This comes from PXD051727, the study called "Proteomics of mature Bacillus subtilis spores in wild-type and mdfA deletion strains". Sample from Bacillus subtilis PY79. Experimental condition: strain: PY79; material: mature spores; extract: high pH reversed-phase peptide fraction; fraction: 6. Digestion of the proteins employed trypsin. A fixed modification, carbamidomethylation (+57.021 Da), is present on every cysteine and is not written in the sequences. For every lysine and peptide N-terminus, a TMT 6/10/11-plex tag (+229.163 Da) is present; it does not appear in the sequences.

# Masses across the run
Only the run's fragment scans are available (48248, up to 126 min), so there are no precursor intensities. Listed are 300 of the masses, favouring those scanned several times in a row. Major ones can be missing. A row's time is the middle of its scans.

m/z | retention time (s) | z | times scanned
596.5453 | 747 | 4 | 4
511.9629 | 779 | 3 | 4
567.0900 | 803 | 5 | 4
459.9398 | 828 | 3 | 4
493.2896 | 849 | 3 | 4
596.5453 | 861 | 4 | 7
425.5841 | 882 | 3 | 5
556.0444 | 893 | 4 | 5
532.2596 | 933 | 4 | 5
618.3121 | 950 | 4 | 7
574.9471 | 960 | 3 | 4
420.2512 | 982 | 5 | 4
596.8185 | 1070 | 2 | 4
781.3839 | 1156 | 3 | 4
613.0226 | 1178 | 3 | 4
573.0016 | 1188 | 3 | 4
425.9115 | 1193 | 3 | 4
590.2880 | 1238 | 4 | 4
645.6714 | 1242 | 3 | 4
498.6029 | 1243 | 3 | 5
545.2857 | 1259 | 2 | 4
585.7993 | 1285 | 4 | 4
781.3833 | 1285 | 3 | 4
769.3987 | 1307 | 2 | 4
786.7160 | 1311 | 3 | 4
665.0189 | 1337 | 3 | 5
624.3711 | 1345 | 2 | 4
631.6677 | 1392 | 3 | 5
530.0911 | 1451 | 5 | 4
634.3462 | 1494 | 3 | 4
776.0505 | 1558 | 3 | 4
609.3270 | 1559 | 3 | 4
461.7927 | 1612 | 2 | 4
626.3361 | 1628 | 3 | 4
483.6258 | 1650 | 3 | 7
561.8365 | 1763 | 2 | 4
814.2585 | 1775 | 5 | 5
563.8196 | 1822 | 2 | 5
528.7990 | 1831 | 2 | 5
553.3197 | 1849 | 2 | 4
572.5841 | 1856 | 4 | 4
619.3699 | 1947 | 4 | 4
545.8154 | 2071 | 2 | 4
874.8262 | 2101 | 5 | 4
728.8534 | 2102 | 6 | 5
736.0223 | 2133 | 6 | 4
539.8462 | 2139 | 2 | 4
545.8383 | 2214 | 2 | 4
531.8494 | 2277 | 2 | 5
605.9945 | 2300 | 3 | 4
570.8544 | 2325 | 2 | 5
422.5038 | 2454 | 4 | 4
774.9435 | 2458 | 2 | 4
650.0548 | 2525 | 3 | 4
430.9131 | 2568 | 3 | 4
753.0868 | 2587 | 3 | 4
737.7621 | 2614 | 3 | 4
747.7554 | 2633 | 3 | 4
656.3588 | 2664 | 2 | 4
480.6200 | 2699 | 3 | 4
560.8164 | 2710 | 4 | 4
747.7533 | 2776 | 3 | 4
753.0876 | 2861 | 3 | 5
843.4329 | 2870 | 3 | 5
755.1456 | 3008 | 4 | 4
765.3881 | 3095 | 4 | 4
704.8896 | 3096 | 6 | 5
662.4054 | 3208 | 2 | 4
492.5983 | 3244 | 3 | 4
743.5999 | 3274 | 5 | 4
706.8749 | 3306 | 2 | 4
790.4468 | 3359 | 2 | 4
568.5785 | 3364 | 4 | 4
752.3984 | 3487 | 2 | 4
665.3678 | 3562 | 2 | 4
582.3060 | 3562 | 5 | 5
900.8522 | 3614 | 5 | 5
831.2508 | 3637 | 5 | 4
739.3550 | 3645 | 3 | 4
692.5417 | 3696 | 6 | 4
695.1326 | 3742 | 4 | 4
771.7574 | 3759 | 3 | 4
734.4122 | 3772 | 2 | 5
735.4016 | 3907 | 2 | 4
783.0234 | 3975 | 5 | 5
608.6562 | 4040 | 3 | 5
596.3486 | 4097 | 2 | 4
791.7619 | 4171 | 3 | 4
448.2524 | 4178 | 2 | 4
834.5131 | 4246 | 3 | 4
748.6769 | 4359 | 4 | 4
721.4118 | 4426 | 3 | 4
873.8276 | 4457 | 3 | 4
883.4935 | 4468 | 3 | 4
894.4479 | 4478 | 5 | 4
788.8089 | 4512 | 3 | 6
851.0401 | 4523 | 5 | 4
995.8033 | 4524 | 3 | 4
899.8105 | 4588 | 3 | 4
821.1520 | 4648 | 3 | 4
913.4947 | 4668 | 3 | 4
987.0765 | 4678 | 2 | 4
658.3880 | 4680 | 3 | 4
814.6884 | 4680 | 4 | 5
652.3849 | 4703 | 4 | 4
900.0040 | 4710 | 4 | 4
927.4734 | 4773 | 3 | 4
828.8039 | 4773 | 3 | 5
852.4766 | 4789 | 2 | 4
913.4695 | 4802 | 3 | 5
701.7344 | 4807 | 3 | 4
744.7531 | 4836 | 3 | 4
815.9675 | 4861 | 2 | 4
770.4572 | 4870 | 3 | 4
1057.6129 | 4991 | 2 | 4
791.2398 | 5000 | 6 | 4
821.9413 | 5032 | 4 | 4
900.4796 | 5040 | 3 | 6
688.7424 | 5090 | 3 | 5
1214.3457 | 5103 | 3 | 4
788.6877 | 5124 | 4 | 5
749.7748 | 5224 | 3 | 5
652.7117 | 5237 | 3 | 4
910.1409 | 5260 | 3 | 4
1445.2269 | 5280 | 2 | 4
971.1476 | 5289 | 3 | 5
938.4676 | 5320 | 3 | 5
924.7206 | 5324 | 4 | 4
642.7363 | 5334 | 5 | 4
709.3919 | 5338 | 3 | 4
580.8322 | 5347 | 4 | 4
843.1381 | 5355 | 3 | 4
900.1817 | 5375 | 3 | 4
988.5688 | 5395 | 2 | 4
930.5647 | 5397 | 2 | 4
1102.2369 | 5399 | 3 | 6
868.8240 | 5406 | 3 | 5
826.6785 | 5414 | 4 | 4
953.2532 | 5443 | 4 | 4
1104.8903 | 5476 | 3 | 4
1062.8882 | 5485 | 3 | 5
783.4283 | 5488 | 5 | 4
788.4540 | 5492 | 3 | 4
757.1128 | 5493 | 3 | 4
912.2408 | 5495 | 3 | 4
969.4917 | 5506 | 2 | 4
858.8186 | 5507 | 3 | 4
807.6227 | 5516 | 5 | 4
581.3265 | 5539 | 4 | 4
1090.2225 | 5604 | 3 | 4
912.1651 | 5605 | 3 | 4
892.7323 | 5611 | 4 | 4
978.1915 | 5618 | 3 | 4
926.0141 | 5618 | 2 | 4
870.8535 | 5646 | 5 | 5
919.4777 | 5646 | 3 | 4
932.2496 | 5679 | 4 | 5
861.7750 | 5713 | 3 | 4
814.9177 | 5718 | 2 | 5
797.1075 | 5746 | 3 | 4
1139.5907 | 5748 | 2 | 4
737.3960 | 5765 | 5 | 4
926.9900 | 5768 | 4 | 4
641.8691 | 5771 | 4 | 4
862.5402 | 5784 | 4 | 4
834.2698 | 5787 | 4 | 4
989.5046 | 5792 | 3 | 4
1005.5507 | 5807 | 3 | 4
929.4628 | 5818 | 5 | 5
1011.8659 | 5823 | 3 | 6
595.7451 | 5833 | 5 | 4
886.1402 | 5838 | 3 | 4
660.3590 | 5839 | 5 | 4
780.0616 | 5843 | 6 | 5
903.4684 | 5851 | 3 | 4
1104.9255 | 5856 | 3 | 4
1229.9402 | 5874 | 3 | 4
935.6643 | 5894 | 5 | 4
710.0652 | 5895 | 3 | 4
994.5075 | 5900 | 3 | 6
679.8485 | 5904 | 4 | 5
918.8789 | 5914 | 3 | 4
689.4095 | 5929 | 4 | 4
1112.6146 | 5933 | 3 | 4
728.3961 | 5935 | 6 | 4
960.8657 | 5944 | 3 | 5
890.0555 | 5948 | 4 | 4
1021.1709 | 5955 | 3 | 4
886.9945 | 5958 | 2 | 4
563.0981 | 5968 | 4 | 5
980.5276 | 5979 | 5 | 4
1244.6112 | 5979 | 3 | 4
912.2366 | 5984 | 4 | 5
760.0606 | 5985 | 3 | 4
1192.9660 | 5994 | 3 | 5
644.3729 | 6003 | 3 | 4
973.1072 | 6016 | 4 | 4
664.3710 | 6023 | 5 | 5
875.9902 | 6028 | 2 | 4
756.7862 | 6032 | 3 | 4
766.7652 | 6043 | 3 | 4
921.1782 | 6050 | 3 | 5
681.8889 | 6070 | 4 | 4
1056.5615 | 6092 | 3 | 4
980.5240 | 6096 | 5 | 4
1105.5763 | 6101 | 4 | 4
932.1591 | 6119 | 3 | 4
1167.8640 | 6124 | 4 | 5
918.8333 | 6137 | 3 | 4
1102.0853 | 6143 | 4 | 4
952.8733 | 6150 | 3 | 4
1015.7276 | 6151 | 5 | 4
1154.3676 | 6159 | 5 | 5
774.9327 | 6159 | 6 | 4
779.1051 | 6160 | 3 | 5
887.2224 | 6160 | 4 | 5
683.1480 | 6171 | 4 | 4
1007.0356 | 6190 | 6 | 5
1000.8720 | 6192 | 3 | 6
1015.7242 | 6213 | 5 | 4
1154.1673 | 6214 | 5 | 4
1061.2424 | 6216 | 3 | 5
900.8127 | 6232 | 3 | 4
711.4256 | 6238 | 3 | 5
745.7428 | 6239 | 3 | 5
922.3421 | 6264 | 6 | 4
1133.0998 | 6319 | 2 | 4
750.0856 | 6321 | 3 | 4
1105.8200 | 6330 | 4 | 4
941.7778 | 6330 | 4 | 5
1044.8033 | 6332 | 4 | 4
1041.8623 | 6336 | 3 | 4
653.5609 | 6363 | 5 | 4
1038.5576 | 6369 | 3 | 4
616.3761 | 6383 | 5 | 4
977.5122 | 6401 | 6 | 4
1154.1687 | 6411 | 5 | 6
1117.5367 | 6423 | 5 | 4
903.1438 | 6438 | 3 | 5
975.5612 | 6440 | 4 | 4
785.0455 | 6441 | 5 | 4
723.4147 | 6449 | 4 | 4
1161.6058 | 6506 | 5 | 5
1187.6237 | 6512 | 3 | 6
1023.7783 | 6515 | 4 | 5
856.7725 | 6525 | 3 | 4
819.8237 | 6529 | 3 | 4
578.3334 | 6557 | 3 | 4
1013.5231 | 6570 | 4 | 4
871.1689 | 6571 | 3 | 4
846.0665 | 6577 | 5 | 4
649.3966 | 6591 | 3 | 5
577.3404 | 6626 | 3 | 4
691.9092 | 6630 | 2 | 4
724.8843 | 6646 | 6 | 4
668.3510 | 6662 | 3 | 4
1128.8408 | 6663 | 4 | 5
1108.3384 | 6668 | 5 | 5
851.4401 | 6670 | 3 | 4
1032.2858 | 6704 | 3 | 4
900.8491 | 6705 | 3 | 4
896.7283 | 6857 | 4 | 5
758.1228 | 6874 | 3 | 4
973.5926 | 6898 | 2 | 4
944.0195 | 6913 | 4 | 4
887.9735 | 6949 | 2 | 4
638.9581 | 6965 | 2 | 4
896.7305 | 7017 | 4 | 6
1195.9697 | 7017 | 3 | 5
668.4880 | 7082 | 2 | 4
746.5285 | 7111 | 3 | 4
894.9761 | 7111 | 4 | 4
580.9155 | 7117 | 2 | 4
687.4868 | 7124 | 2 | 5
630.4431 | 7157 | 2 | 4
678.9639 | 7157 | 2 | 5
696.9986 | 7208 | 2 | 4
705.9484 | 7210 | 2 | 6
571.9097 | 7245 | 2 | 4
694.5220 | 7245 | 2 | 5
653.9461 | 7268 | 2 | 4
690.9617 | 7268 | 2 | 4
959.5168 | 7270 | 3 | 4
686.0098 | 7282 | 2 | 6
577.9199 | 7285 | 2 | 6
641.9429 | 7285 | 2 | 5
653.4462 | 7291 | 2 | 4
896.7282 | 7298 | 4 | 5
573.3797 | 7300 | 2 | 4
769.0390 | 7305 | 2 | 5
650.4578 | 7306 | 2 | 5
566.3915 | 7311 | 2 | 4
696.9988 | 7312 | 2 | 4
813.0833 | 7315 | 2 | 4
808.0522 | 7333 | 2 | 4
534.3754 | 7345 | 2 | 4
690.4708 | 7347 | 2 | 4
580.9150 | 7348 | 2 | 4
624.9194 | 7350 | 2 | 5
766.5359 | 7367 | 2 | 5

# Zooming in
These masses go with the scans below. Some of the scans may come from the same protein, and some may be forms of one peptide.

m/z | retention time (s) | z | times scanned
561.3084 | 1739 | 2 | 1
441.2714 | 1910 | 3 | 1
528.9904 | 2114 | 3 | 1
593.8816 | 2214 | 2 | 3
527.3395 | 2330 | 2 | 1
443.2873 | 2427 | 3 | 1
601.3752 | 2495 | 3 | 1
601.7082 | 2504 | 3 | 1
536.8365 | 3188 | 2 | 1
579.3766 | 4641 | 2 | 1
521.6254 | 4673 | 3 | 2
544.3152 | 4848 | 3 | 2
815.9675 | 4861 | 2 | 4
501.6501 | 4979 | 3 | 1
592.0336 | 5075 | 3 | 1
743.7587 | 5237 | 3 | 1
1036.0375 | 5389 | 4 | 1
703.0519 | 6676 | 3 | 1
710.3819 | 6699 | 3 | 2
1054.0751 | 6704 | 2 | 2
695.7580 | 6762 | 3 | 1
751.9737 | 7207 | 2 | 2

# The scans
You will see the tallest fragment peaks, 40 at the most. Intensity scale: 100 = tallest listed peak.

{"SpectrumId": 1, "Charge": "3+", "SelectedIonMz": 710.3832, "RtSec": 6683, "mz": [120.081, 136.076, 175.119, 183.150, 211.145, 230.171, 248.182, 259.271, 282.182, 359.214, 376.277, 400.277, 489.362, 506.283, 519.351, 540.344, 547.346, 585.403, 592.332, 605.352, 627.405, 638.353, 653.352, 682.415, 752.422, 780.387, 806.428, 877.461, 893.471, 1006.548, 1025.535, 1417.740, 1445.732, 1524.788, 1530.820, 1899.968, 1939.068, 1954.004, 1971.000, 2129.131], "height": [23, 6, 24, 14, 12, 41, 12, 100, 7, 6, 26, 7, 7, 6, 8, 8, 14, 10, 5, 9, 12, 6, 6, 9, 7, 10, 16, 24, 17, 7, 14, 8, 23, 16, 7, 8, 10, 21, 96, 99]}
First choice: unknown

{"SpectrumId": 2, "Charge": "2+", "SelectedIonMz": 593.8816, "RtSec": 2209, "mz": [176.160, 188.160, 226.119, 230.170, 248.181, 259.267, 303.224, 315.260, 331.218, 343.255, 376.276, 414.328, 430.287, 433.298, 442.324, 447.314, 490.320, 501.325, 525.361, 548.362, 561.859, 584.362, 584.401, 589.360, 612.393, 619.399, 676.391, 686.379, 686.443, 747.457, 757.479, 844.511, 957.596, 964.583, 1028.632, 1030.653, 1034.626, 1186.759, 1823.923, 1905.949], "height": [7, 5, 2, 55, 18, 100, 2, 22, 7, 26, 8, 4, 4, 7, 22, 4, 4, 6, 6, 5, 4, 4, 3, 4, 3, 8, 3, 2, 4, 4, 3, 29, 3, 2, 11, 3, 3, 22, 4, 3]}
First choice: IPQATAK, 0.99
From: Redox-sensing transcriptional repressor Rex (rex, O05521)
Fragment matches: 230.17 -> cleaved tag, 844.51 -> y6, 343.26 -> b1, 1186.76 -> p, 315.26 -> a1, 376.28 -> y1, 619.40 -> y4, 548.36 -> y3, 447.31 -> y2, 747.46 -> y5, 430.29 -> y2-NH3

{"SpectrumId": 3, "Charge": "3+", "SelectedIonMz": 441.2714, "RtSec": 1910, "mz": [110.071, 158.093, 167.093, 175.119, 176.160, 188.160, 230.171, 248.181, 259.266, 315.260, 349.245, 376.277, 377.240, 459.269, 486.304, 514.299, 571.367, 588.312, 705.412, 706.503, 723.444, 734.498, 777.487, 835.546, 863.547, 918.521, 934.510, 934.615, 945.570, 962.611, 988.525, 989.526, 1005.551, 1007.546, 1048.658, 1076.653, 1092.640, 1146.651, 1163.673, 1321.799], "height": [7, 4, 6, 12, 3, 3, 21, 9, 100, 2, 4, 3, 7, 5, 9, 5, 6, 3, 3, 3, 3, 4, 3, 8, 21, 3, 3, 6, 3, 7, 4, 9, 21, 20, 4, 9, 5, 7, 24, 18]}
First choice: FKEVNAR, 0.99
From: Endoribonuclease YloC (yloC, O34441)
Fragment matches: 230.17 -> cleaved tag, 863.55 -> b3, 1321.80 -> p, 175.12 -> y1, 1076.65 -> b5, 835.55 -> a3, 377.24 -> b1, 962.61 -> b4, 934.62 -> a4, 459.27 -> y4, 1048.66 -> a5, 734.50 -> b2, 158.09 -> y1-NH3, 349.25 -> a1, 945.57 -> y6, 706.50 -> a2, 588.31 -> y5

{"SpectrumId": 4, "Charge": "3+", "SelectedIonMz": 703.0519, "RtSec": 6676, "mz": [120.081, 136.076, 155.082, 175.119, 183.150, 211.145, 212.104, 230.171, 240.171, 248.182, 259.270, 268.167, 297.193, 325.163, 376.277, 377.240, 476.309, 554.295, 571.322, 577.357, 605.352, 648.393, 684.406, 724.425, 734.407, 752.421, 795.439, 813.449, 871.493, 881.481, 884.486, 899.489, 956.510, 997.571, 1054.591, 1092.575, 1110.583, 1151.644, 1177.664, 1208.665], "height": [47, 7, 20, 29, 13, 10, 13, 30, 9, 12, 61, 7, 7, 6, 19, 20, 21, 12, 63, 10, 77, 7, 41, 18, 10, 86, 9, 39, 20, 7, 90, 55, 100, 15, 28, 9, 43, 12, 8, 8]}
First choice: FVEFFGPGIAELPLADR, 0.99
From: Aconitate hydratase A (citB, P09339)
Fragment matches: 956.51 -> b6, 884.49 -> y8, 752.42 -> b4, 605.35 -> b3, 571.32 -> y5, 899.49 -> b5, 120.08 -> imm. F, 1110.58 -> b8, 684.41 -> y6, 813.45 -> y7, 230.17 -> cleaved tag, 175.12 -> y1, 1054.59 -> y10, 476.31 -> b2, 377.24 -> b1, 871.49 -> a5, 155.08 -> int GP, 724.43 -> a4, 997.57 -> y9, 183.15 -> int LP-CO, 212.10 -> int GPG, 554.30 -> y5-NH3, 1151.64 -> y11, 577.36 -> a3, 211.15 -> int LP, 734.41 -> b4-H2O, 795.44 -> y7-H2O, 1092.58 -> b8-H2O, 1208.67 -> y12, 268.17 -> int PGI, 881.48 -> b5-H2O

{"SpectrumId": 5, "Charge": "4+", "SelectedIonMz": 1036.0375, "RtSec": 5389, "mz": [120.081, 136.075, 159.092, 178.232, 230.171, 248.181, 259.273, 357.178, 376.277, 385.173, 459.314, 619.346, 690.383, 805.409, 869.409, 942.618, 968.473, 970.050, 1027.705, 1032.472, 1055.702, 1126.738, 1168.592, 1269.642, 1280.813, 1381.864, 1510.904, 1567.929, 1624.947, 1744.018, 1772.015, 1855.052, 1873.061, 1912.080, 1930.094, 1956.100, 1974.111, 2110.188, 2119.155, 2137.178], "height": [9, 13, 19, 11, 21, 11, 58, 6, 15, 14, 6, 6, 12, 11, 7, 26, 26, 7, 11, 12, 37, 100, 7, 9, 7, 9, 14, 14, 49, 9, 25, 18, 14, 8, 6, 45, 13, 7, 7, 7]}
First choice: IKNQIAPGTEGGFTTYWPTGEVTSIYDACM[Oxidation]K selected as M+2, 0.99
From: Aconitate hydratase A (citB, P09339)
Fragment matches: 1126.74 -> b6, 1624.95 -> b12, 1956.10 -> b15-H2O, 1055.70 -> b5, 942.62 -> b4, 968.47 -> y6-CH4SO, 1772.02 -> b13, 230.17 -> cleaved tag, 159.09 -> imm. W, 1855.05 -> b14-H2O, 376.28 -> y1, 1567.93 -> b11, 385.17 -> int PGTE, 1510.90 -> b10, 1873.06 -> b14, 136.08 -> imm. Y, 1974.11 -> b15, 1032.47 -> y6, 690.38 -> y4-CH4SO, 1027.71 -> a5, 805.41 -> y5-CH4SO, 1381.86 -> b9, 120.08 -> imm. F, 1744.02 -> a13, 1269.64 -> y9-CH4SO, 869.41 -> y5, 1168.59 -> y8-CH4SO, 1280.81 -> b8, 2119.16 -> b16-H2O, 2137.18 -> b16, 459.31 -> y2-CH4SO, 619.35 -> y3-CH4SO

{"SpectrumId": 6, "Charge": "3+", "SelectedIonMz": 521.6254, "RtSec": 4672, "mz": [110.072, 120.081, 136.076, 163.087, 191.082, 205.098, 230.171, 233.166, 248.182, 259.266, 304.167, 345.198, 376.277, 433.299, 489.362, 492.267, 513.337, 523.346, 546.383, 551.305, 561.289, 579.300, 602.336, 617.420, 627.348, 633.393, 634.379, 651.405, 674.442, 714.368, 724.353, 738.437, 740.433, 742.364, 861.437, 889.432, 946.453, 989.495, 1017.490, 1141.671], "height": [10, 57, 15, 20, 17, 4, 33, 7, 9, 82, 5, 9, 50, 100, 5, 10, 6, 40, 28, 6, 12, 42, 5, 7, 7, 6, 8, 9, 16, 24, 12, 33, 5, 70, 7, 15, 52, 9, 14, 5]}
First choice: DFSYFGALGK, 0.99
From: Redox-sensing transcriptional repressor Rex (rex, O05521)
Fragment matches: 433.30 -> y2, 742.36 -> b4, 120.08 -> imm. F, 946.45 -> b6, 376.28 -> y1, 579.30 -> b3, 230.17 -> cleaved tag, 546.38 -> y3, 714.37 -> a4, 674.44 -> y5, 889.43 -> b5, 136.08 -> imm. Y, 1017.49 -> b7, 561.29 -> b3-H2O, 724.35 -> b4-H2O, 492.27 -> b2, 989.50 -> a7, 345.20 -> b1, 861.44 -> a5, 617.42 -> y4, 551.31 -> a3, 205.10 -> int FG

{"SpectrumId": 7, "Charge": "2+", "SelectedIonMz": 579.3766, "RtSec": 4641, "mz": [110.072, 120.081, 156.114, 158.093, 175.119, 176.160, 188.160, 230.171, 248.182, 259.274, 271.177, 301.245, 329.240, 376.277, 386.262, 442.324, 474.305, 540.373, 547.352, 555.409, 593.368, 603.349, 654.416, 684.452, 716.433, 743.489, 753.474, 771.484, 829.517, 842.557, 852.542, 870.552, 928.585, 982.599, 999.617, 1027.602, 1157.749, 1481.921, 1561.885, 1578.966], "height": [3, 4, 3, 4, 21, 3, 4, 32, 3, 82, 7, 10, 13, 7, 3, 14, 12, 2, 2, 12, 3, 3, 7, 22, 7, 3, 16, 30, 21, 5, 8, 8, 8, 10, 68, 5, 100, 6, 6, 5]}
First choice: VLLESVLR, 0.99
From: Aconitate hydratase A (citB, P09339)
Fragment matches: 1157.75 -> p, 230.17 -> cleaved tag, 771.48 -> b5, 684.45 -> b4, 175.12 -> y1, 829.52 -> y7, 753.47 -> b5-H2O, 442.32 -> b2, 329.24 -> b1, 555.41 -> b3, 474.31 -> y4, 301.25 -> a1, 852.54 -> b6-H2O, 870.55 -> b6, 716.43 -> y6, 271.18 -> y2-NH3, 842.56 -> a6, 158.09 -> y1-NH3, 743.49 -> a5, 603.35 -> y5

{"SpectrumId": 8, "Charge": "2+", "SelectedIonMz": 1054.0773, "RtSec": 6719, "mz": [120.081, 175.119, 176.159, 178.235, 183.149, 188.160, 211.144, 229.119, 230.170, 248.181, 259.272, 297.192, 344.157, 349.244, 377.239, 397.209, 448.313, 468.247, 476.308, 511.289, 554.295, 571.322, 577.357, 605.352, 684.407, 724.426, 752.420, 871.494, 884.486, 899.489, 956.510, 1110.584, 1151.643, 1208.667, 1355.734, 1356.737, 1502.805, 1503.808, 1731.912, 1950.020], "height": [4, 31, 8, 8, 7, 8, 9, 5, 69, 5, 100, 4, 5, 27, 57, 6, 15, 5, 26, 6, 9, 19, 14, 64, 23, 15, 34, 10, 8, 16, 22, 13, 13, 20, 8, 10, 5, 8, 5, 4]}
The same neutral mass as scan 4, in a different charge state. Shared peaks include that scan's b6, b8, y1, y5, y6, y8, y11 and y12.
First choice: FVEFFGPGIAELPLADR, 0.99
From: Aconitate hydratase A (citB, P09339)
Fragment matches: 230.17 -> cleaved tag, 605.35 -> b3, 377.24 -> b1, 752.42 -> b4, 175.12 -> y1, 349.24 -> a1, 476.31 -> b2, 684.41 -> y6, 956.51 -> b6, 1208.67 -> y12, 571.32 -> y5, 899.49 -> b5, 448.31 -> a2, 724.43 -> a4, 577.36 -> a3, 1151.64 -> y11, 1110.58 -> b8, 871.49 -> a5, 1356.74 -> y13 M+1, 211.14 -> int LP, 554.30 -> y5-NH3, 1355.73 -> y13, 1503.81 -> y14 M+1, 884.49 -> y8, 183.15 -> int LP-CO, 397.21 -> int PLAD, 1502.81 -> y14, 468.25 -> int PGIAE, 344.16 -> y3-NH3, 229.12 -> int VE, 120.08 -> imm. F

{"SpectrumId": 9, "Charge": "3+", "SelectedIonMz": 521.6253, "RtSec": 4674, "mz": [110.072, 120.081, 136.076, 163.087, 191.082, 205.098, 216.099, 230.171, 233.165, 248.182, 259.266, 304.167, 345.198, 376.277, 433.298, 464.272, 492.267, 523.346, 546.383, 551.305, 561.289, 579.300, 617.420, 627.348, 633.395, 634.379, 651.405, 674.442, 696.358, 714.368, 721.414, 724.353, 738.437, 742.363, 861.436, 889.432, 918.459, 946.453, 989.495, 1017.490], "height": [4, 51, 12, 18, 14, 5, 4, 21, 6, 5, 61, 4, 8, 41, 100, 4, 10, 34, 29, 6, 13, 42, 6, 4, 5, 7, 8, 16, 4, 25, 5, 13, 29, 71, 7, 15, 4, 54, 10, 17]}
The same precursor as scan 6 and at about the same time. Shared peaks include scan 6's b5, b6, b7, y1, y2, y3, y4 and y5.
First choice: DFSYFGALGK, 0.99
From: Redox-sensing transcriptional repressor Rex (rex, O05521)
Fragment matches: 433.30 -> y2, 742.36 -> b4, 946.45 -> b6, 120.08 -> imm. F, 579.30 -> b3, 376.28 -> y1, 546.38 -> y3, 714.37 -> a4, 230.17 -> cleaved tag, 1017.49 -> b7, 674.44 -> y5, 889.43 -> b5, 724.35 -> b4-H2O, 561.29 -> b3-H2O, 136.08 -> imm. Y, 989.50 -> a7, 492.27 -> b2, 345.20 -> b1, 861.44 -> a5, 551.31 -> a3, 617.42 -> y4, 205.10 -> int FG, 918.46 -> a6, 464.27 -> a2

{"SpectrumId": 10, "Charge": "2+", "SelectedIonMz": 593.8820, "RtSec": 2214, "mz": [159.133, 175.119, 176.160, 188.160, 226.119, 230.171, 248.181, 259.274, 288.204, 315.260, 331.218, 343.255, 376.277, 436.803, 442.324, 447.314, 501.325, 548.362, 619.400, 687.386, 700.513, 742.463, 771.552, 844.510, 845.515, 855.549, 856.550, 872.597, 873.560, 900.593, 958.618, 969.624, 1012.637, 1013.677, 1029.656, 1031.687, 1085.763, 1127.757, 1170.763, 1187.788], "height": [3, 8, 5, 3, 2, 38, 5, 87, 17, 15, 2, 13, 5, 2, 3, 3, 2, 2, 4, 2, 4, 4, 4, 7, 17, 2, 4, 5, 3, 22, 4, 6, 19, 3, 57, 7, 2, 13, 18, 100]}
The same precursor as scan 2 and at about the same time. The peaks in common include scan 2's b1, y1, y2, y3, y4 and y6.
First choice: IPQATAK, 0.90
From: Redox-sensing transcriptional repressor Rex (rex, O05521)
Fragment matches: 230.17 -> cleaved tag, 315.26 -> a1, 343.26 -> b1, 844.51 -> y6, 376.28 -> y1, 619.40 -> y4, 447.31 -> y2, 548.36 -> y3

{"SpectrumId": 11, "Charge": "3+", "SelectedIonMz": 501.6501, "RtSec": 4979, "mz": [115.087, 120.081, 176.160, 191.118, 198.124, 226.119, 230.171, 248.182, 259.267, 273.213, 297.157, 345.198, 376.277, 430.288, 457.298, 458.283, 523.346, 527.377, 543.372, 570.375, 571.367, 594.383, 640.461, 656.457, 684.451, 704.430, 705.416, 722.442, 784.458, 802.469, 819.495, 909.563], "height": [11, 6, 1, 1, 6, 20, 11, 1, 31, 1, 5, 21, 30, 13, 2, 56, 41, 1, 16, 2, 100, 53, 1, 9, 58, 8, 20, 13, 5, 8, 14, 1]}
First choice: DLLLPQAFK, 0.99
From: Arginine transport system permease protein ArtQ (artQ, P54536)
Fragment matches: 571.37 -> b3, 684.45 -> b4, 458.28 -> b2, 594.38 -> y3, 523.35 -> y2, 376.28 -> y1, 345.20 -> b1, 705.42 -> y4-NH3, 226.12 -> int PQ, 543.37 -> a3, 819.50 -> y5, 722.44 -> y4, 430.29 -> a2, 230.17 -> cleaved tag, 656.46 -> a4, 704.43 -> y4-H2O, 802.47 -> y5-NH3, 120.08 -> imm. F, 198.12 -> int PQ-CO, 297.16 -> int PQA, 909.56 -> b6

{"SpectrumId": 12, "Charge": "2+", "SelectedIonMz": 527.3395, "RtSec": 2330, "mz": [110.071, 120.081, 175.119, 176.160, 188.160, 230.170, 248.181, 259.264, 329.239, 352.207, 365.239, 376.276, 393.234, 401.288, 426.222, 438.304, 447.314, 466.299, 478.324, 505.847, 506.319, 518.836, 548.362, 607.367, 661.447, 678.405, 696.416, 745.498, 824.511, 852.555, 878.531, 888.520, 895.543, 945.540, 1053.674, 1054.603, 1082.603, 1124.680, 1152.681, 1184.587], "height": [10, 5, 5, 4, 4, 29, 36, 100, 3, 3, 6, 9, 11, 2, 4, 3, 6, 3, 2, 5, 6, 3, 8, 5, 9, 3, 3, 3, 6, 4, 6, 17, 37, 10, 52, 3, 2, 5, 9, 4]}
First choice: unassigned

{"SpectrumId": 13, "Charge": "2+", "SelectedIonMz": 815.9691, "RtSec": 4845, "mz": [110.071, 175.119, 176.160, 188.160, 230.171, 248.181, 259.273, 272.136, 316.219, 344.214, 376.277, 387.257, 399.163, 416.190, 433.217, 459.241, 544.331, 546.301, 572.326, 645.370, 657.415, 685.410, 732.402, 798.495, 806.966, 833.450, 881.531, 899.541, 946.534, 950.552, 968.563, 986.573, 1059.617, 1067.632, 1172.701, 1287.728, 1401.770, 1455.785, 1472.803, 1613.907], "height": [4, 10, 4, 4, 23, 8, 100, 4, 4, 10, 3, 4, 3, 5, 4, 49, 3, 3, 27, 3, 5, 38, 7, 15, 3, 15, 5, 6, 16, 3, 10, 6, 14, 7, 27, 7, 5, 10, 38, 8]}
First choice: NDLLITSVLSGNR, 0.99
From: Aconitate hydratase A (citB, P09339)
Fragment matches: 459.24 -> b2, 685.41 -> b4, 572.33 -> b3, 1172.70 -> y11, 230.17 -> cleaved tag, 946.53 -> y9, 798.50 -> b5, 833.45 -> y8, 1059.62 -> y10, 968.56 -> b7-H2O, 175.12 -> y1, 344.21 -> b1, 1287.73 -> y12, 1067.63 -> b8-H2O, 732.40 -> y7, 986.57 -> b7, 899.54 -> b6, 657.42 -> a4, 881.53 -> b6-H2O, 416.19 -> y4-NH3, 316.22 -> a1, 272.14 -> y2-NH3, 433.22 -> y4, 546.30 -> y5, 806.97 -> p-H2O(2+), 645.37 -> y6, 544.33 -> a3

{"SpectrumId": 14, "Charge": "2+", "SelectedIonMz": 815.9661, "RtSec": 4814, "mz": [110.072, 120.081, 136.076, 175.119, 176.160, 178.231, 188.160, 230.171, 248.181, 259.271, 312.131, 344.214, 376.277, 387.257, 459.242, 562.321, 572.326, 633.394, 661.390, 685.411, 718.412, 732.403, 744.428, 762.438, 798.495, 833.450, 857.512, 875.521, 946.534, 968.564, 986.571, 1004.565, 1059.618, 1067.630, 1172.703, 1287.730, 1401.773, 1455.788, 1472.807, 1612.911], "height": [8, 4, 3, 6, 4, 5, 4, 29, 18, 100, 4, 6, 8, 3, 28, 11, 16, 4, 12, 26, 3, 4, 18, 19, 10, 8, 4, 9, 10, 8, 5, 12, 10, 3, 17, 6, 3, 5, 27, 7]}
The same precursor as scan 13. The peaks in common include that scan's b7, y1, y7, y8, y9, y10, y11 and y12.
First choice: NDLLITSVLSGNR, 0.99
From: Aconitate hydratase A (citB, P09339)
Fragment matches: 230.17 -> cleaved tag, 459.24 -> b2, 685.41 -> b4, 1172.70 -> y11, 572.33 -> b3, 798.50 -> b5, 946.53 -> y9, 1059.62 -> y10, 833.45 -> y8, 968.56 -> b7-H2O, 175.12 -> y1, 344.21 -> b1, 1287.73 -> y12, 986.57 -> b7, 732.40 -> y7, 1067.63 -> b8-H2O

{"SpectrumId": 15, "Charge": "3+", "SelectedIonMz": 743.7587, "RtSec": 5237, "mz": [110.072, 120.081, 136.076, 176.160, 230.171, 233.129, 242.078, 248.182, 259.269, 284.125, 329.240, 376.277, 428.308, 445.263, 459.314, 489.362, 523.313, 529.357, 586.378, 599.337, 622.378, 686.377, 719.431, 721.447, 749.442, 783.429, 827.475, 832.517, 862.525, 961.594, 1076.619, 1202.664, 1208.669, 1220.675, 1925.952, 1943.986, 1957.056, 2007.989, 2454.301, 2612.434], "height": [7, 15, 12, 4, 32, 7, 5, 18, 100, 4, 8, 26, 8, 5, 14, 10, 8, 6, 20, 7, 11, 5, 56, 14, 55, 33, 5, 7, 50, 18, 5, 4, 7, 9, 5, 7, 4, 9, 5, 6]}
First choice: VVTGYLVN[Deamidated]SGLLPYM[Oxidation]K, 0.99
From: Aconitate hydratase A (citB, P09339)
Fragment matches: 719.43 -> y4-CH4SO, 749.44 -> b5, 862.53 -> b6, 783.43 -> y4, 230.17 -> cleaved tag, 376.28 -> y1, 586.38 -> b4, 961.59 -> b7, 459.31 -> y2-CH4SO, 721.45 -> a5, 136.08 -> imm. Y, 622.38 -> y3-CH4SO, 1220.68 -> b10, 329.24 -> b1, 523.31 -> y2, 428.31 -> b2, 832.52 -> y5-CH4SO, 529.36 -> b3, 1076.62 -> b8, 686.38 -> y3, 1202.66 -> b10-H2O

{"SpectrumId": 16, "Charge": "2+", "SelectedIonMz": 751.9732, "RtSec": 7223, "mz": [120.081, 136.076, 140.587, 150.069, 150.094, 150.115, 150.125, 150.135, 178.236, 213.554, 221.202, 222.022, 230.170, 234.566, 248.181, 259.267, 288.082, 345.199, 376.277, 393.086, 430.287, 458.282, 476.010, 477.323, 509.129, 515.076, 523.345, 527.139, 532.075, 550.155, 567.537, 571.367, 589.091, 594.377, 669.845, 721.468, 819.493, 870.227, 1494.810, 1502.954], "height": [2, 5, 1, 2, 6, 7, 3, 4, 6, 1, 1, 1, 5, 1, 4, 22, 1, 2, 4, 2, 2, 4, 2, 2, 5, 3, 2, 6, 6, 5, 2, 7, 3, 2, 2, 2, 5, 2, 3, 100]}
Same neutral mass as scan 11, in a different charge state, but 37 min later. The peaks in common include scan 11's b1, b2, b3, y1, y2, y3 and y5.
First choice: DLLLPQAFK, 0.90
From: Arginine transport system permease protein ArtQ (artQ, P54536)
Fragment matches: 571.37 -> b3, 230.17 -> cleaved tag, 819.49 -> y5, 376.28 -> y1, 458.28 -> b2, 594.38 -> y3, 430.29 -> a2, 120.08 -> imm. F, 345.20 -> b1, 523.35 -> y2

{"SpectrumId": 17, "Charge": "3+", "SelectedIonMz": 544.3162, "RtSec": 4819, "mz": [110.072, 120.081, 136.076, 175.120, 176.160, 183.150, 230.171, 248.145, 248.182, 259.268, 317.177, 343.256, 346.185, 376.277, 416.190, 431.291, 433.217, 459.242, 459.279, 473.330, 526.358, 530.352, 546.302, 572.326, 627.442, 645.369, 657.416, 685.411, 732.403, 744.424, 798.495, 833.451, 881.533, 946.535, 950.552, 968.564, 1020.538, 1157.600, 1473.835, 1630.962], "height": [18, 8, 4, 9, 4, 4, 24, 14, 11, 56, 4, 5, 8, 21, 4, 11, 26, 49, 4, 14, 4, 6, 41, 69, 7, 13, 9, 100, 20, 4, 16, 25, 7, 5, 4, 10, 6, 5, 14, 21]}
Same neutral mass as scan 13, in a different charge state and at about the same time. The peaks in common include scan 13's b5, y1, y4, y5, y6, y7, y8 and y9.
First choice: NDLLITSVLSGNR, 0.99
From: Aconitate hydratase A (citB, P09339)
Fragment matches: 685.41 -> b4, 572.33 -> b3, 459.24 -> b2, 546.30 -> y5, 433.22 -> y4, 833.45 -> y8, 230.17 -> cleaved tag, 732.40 -> y7, 798.50 -> b5, 645.37 -> y6, 968.56 -> b7-H2O, 175.12 -> y1, 657.42 -> a4, 346.19 -> y3, 881.53 -> b6-H2O, 946.54 -> y9, 416.19 -> y4-NH3

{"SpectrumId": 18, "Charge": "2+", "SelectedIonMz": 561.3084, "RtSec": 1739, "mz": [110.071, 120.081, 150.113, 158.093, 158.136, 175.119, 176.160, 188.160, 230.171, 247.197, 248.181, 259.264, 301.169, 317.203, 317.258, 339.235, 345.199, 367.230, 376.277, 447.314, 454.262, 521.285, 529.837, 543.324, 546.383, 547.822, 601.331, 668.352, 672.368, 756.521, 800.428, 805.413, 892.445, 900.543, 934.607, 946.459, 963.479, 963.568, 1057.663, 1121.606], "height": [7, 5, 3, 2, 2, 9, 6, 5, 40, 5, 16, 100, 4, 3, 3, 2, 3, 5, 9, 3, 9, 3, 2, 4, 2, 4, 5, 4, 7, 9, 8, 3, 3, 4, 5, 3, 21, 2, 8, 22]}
First choice: SHFAQFR, 0.99
From: Endoribonuclease YloC (yloC, O34441)
Fragment matches: 230.17 -> cleaved tag, 1121.61 -> p, 175.12 -> y1, 454.26 -> b2, 800.43 -> b5, 672.37 -> b4, 110.07 -> imm. H, 120.08 -> imm. F, 601.33 -> b3, 668.35 -> y5, 805.41 -> y6, 521.29 -> y4, 317.20 -> b1, 158.09 -> y1-NH3

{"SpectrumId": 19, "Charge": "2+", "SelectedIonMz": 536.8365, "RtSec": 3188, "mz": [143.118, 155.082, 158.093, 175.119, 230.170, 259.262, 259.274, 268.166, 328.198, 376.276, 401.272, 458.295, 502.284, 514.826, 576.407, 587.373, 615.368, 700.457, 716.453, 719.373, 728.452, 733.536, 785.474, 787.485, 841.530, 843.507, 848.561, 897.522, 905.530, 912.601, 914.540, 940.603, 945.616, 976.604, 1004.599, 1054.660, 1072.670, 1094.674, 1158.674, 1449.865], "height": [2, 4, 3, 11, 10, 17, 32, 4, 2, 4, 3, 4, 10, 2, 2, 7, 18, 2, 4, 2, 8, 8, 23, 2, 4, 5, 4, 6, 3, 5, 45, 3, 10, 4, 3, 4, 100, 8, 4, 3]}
First choice: GTNLLGIR, 0.99
From: Aconitate hydratase A (citB, P09339)
Fragment matches: 1072.67 -> p, 785.47 -> b6, 615.37 -> b4, 175.12 -> y1, 230.17 -> cleaved tag, 502.28 -> b3, 728.45 -> b5, 587.37 -> a4, 158.09 -> y1-NH3, 328.20 -> y3-NH3, 700.46 -> a5

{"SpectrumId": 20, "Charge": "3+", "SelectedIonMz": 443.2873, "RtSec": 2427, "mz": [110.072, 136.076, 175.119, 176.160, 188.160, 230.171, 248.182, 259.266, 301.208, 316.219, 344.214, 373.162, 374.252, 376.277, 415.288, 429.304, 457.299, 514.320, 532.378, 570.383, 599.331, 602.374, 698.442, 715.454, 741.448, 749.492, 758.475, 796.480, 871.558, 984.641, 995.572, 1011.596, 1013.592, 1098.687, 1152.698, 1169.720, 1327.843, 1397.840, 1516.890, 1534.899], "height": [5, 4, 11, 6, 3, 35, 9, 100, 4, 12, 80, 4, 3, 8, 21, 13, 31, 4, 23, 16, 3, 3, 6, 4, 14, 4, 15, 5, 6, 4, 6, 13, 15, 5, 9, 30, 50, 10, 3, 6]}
First choice: NLLPEKR, 0.99
From: Uncharacterized UDP-glucose epimerase YtcB (ytcB, O34886)
Fragment matches: 344.21 -> b1, 1327.84 -> p, 230.17 -> cleaved tag, 457.30 -> b2, 532.38 -> y2, 570.38 -> b3, 758.48 -> y4, 741.45 -> y4-NH3, 429.30 -> a2, 316.22 -> a1, 175.12 -> y1, 871.56 -> y5, 796.48 -> b5, 984.64 -> y6

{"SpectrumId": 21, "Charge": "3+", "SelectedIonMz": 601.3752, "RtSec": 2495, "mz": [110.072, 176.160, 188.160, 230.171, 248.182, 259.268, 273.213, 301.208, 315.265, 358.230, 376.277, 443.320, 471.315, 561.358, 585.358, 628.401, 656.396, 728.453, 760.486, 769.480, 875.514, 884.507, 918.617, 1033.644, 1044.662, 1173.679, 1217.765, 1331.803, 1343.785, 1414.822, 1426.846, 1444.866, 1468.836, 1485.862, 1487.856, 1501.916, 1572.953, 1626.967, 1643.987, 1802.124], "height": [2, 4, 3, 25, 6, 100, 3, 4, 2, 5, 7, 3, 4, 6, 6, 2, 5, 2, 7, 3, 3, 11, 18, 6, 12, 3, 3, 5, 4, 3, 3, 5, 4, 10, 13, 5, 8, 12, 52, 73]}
First choice: AGINAIDKGQK, 0.99
From: Arginine transport system permease protein ArtQ (artQ, P54536)
Fragment matches: 1802.12 -> p, 230.17 -> cleaved tag, 918.62 -> y4, 884.51 -> b7, 376.28 -> y1, 585.36 -> b4, 561.36 -> y3, 1033.64 -> y5, 1501.92 -> y10, 1331.80 -> y8, 358.23 -> b2, 656.40 -> b5, 301.21 -> b1, 471.32 -> b3, 443.32 -> a3, 1217.77 -> y7, 273.21 -> a1, 769.48 -> b6, 1426.85 -> b10, 628.40 -> a5

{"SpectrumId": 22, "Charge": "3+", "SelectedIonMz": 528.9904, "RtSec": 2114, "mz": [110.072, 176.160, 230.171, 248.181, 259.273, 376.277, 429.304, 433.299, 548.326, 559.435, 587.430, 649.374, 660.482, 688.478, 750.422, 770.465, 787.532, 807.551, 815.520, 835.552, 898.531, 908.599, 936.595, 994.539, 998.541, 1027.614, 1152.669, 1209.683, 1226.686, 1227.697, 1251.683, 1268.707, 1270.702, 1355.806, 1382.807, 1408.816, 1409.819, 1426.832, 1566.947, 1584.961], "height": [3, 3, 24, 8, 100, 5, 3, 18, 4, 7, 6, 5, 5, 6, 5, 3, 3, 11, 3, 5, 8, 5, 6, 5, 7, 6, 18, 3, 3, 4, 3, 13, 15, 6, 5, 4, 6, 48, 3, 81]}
First choice: KTFTTN[Deamidated]GK, 0.99
From: Aconitate hydratase A (citB, P09339)
Fragment matches: 1584.96 -> p, 230.17 -> cleaved tag, 1152.67 -> b6, 433.30 -> y2, 807.55 -> a3, 559.44 -> a1, 998.54 -> y7, 587.43 -> b1, 936.60 -> b4, 688.48 -> b2, 908.60 -> a4, 376.28 -> y1, 649.37 -> y4, 660.48 -> a2, 750.42 -> y5, 835.55 -> b3, 548.33 -> y3, 1209.68 -> b7

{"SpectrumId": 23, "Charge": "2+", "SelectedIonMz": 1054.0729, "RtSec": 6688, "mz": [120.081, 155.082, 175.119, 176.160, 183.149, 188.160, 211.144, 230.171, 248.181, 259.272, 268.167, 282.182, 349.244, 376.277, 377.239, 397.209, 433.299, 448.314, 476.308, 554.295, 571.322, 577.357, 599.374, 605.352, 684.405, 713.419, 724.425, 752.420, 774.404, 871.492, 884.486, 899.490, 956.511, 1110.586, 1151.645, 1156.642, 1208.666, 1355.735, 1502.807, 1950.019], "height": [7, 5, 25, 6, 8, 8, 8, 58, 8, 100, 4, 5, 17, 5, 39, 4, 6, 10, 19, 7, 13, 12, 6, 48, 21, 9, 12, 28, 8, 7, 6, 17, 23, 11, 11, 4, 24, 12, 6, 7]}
The same neutral mass as scan 4, at another charge and at about the same time. Recurring here: that scan's b6, b8, y1, y5, y6, y8, y11 and y12.
First choice: FVEFFGPGIAELPLADR, 0.99
From: Aconitate hydratase A (citB, P09339)
Fragment matches: 230.17 -> cleaved tag, 605.35 -> b3, 377.24 -> b1, 752.42 -> b4, 175.12 -> y1, 1208.67 -> y12, 956.51 -> b6, 684.41 -> y6, 476.31 -> b2, 349.24 -> a1, 899.49 -> b5, 571.32 -> y5, 1355.74 -> y13, 724.43 -> a4, 577.36 -> a3, 1151.65 -> y11, 1110.59 -> b8, 448.31 -> a2, 183.15 -> int LP-CO, 211.14 -> int LP, 120.08 -> imm. F, 554.30 -> y5-NH3, 871.49 -> a5, 884.49 -> y8, 1502.81 -> y14, 155.08 -> int GP, 282.18 -> int PLA, 268.17 -> int PGI, 397.21 -> int PLAD

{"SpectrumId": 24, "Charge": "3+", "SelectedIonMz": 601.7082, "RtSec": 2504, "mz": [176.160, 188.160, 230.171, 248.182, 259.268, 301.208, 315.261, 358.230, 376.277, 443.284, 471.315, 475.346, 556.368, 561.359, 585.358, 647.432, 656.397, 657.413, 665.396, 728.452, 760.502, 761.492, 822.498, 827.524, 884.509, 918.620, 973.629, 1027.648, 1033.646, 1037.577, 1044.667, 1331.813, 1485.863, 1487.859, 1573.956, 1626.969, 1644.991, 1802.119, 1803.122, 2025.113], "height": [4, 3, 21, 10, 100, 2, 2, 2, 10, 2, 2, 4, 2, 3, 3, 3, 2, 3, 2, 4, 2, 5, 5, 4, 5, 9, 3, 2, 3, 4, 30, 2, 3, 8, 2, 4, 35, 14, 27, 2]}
First choice: AGINAIDKGQK selected as M+1, 0.90
From: Arginine transport system permease protein ArtQ (artQ, P54536)
Fragment matches: 1803.12 -> p M+1, 230.17 -> cleaved tag, 1802.12 -> p, 376.28 -> y1, 918.62 -> y4, 884.51 -> b7, 585.36 -> b4, 1033.65 -> y5, 561.36 -> y3, 358.23 -> b2, 656.40 -> b5, 301.21 -> b1, 471.32 -> b3, 1331.81 -> y8

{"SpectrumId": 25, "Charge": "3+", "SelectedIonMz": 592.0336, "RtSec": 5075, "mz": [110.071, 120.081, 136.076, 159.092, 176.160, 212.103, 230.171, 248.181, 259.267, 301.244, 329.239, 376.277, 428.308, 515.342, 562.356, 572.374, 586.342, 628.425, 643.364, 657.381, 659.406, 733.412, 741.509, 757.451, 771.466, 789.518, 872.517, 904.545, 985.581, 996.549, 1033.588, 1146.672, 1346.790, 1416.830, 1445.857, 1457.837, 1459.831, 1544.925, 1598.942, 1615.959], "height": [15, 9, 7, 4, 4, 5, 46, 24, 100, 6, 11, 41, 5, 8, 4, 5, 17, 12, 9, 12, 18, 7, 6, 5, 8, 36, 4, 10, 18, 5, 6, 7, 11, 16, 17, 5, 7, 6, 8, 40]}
First choice: VVSLIEDISGRK, 0.99
From: Uncharacterized UDP-glucose epimerase YtcB (ytcB, O34886)
Fragment matches: 230.17 -> cleaved tag, 376.28 -> y1, 789.52 -> y5, 985.58 -> b7, 659.41 -> y4-NH3, 1445.86 -> y11, 628.43 -> b4, 329.24 -> b1, 1346.79 -> y10, 904.55 -> y6, 515.34 -> b3, 1146.67 -> y8, 301.24 -> a1, 741.51 -> b5, 1033.59 -> y7, 428.31 -> b2, 572.37 -> y3-NH3

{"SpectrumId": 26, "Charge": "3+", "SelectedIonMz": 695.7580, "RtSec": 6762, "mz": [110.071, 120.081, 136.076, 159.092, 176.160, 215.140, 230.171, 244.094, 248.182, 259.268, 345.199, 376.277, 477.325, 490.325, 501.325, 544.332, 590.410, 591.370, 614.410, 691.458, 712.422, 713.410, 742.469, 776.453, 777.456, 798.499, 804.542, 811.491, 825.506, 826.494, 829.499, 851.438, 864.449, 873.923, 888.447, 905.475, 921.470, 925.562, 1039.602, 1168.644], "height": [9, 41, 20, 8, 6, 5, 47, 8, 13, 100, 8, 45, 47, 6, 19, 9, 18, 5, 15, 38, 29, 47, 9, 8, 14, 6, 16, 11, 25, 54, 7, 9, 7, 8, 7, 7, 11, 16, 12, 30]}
First choice: N[Deamidated]ISPAIVNELITLTK, 0.90
From: Arginine transport system permease protein ArtQ (artQ, P54536)
Fragment matches: 826.49 -> b6, 477.33 -> y2, 713.41 -> b5, 230.17 -> cleaved tag, 376.28 -> y1, 691.46 -> y4, 1168.64 -> b9, 590.41 -> y3, 925.56 -> b7, 804.54 -> y5, 1039.60 -> b8, 345.20 -> b1, 244.09 -> int NE, 798.50 -> a6, 215.14 -> int IT

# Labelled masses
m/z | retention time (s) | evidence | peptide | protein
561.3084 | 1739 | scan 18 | SHFAQFR | yloC
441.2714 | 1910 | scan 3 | FKEVNAR | yloC
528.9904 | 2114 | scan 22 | KTFTTN[Deamidated]GK | citB
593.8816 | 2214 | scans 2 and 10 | IPQATAK | rex
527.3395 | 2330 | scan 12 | no label | -
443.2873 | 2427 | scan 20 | NLLPEKR | ytcB
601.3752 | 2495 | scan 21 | AGINAIDKGQK | artQ
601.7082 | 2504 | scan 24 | AGINAIDKGQK selected as M+1 | artQ
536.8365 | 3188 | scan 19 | GTNLLGIR | citB
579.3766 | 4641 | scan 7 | VLLESVLR | citB
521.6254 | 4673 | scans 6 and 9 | DFSYFGALGK | rex
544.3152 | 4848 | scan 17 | NDLLITSVLSGNR | citB
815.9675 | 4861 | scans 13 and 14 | NDLLITSVLSGNR | citB
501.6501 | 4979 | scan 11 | DLLLPQAFK | artQ
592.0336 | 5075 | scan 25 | VVSLIEDISGRK | ytcB
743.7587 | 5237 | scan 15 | VVTGYLVN[Deamidated]SGLLPYM[Oxidation]K | citB
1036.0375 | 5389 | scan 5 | IKNQIAPGTEGGFTTYWPTGEVTSIYDACM[Oxidation]K selected as M+2 | citB
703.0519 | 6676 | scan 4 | FVEFFGPGIAELPLADR | citB
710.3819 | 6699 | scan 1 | no label | -
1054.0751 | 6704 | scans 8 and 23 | FVEFFGPGIAELPLADR | citB
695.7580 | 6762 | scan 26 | N[Deamidated]ISPAIVNELITLTK | artQ
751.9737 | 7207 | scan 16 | DLLLPQAFK | artQ

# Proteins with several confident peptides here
- Scans 2, 6, 9 and 10: 2 peptides of Redox-sensing transcriptional repressor Rex (rex, O05521). These scans cover residues 8-14 and 53-62 of its 215 residues.
- Scans 3 and 18: 2 peptides of Endoribonuclease YloC (yloC, O34441). These scans cover residues 31-37 and 227-233 of its 291 residues.
- Scans 4, 5, 7, 8, 13, 14, 15, 17, 19, 22 and 23: 7 peptides of Aconitate hydratase A (citB, P09339). These scans cover residues 17-24, 51-58, 291-307, 490-505, 537-549, 742-772 and 800-807 of its 909 residues.
- Scans 11, 16, 21, 24 and 26: 3 peptides of Arginine transport system permease protein ArtQ (artQ, P54536). These scans cover residues 110-120 and 136-159 of its 219 residues.
- Scans 20 and 25: 2 peptides of Uncharacterized UDP-glucose epimerase YtcB (ytcB, O34886). These scans cover residues 49-55 and 252-263 of its 316 residues.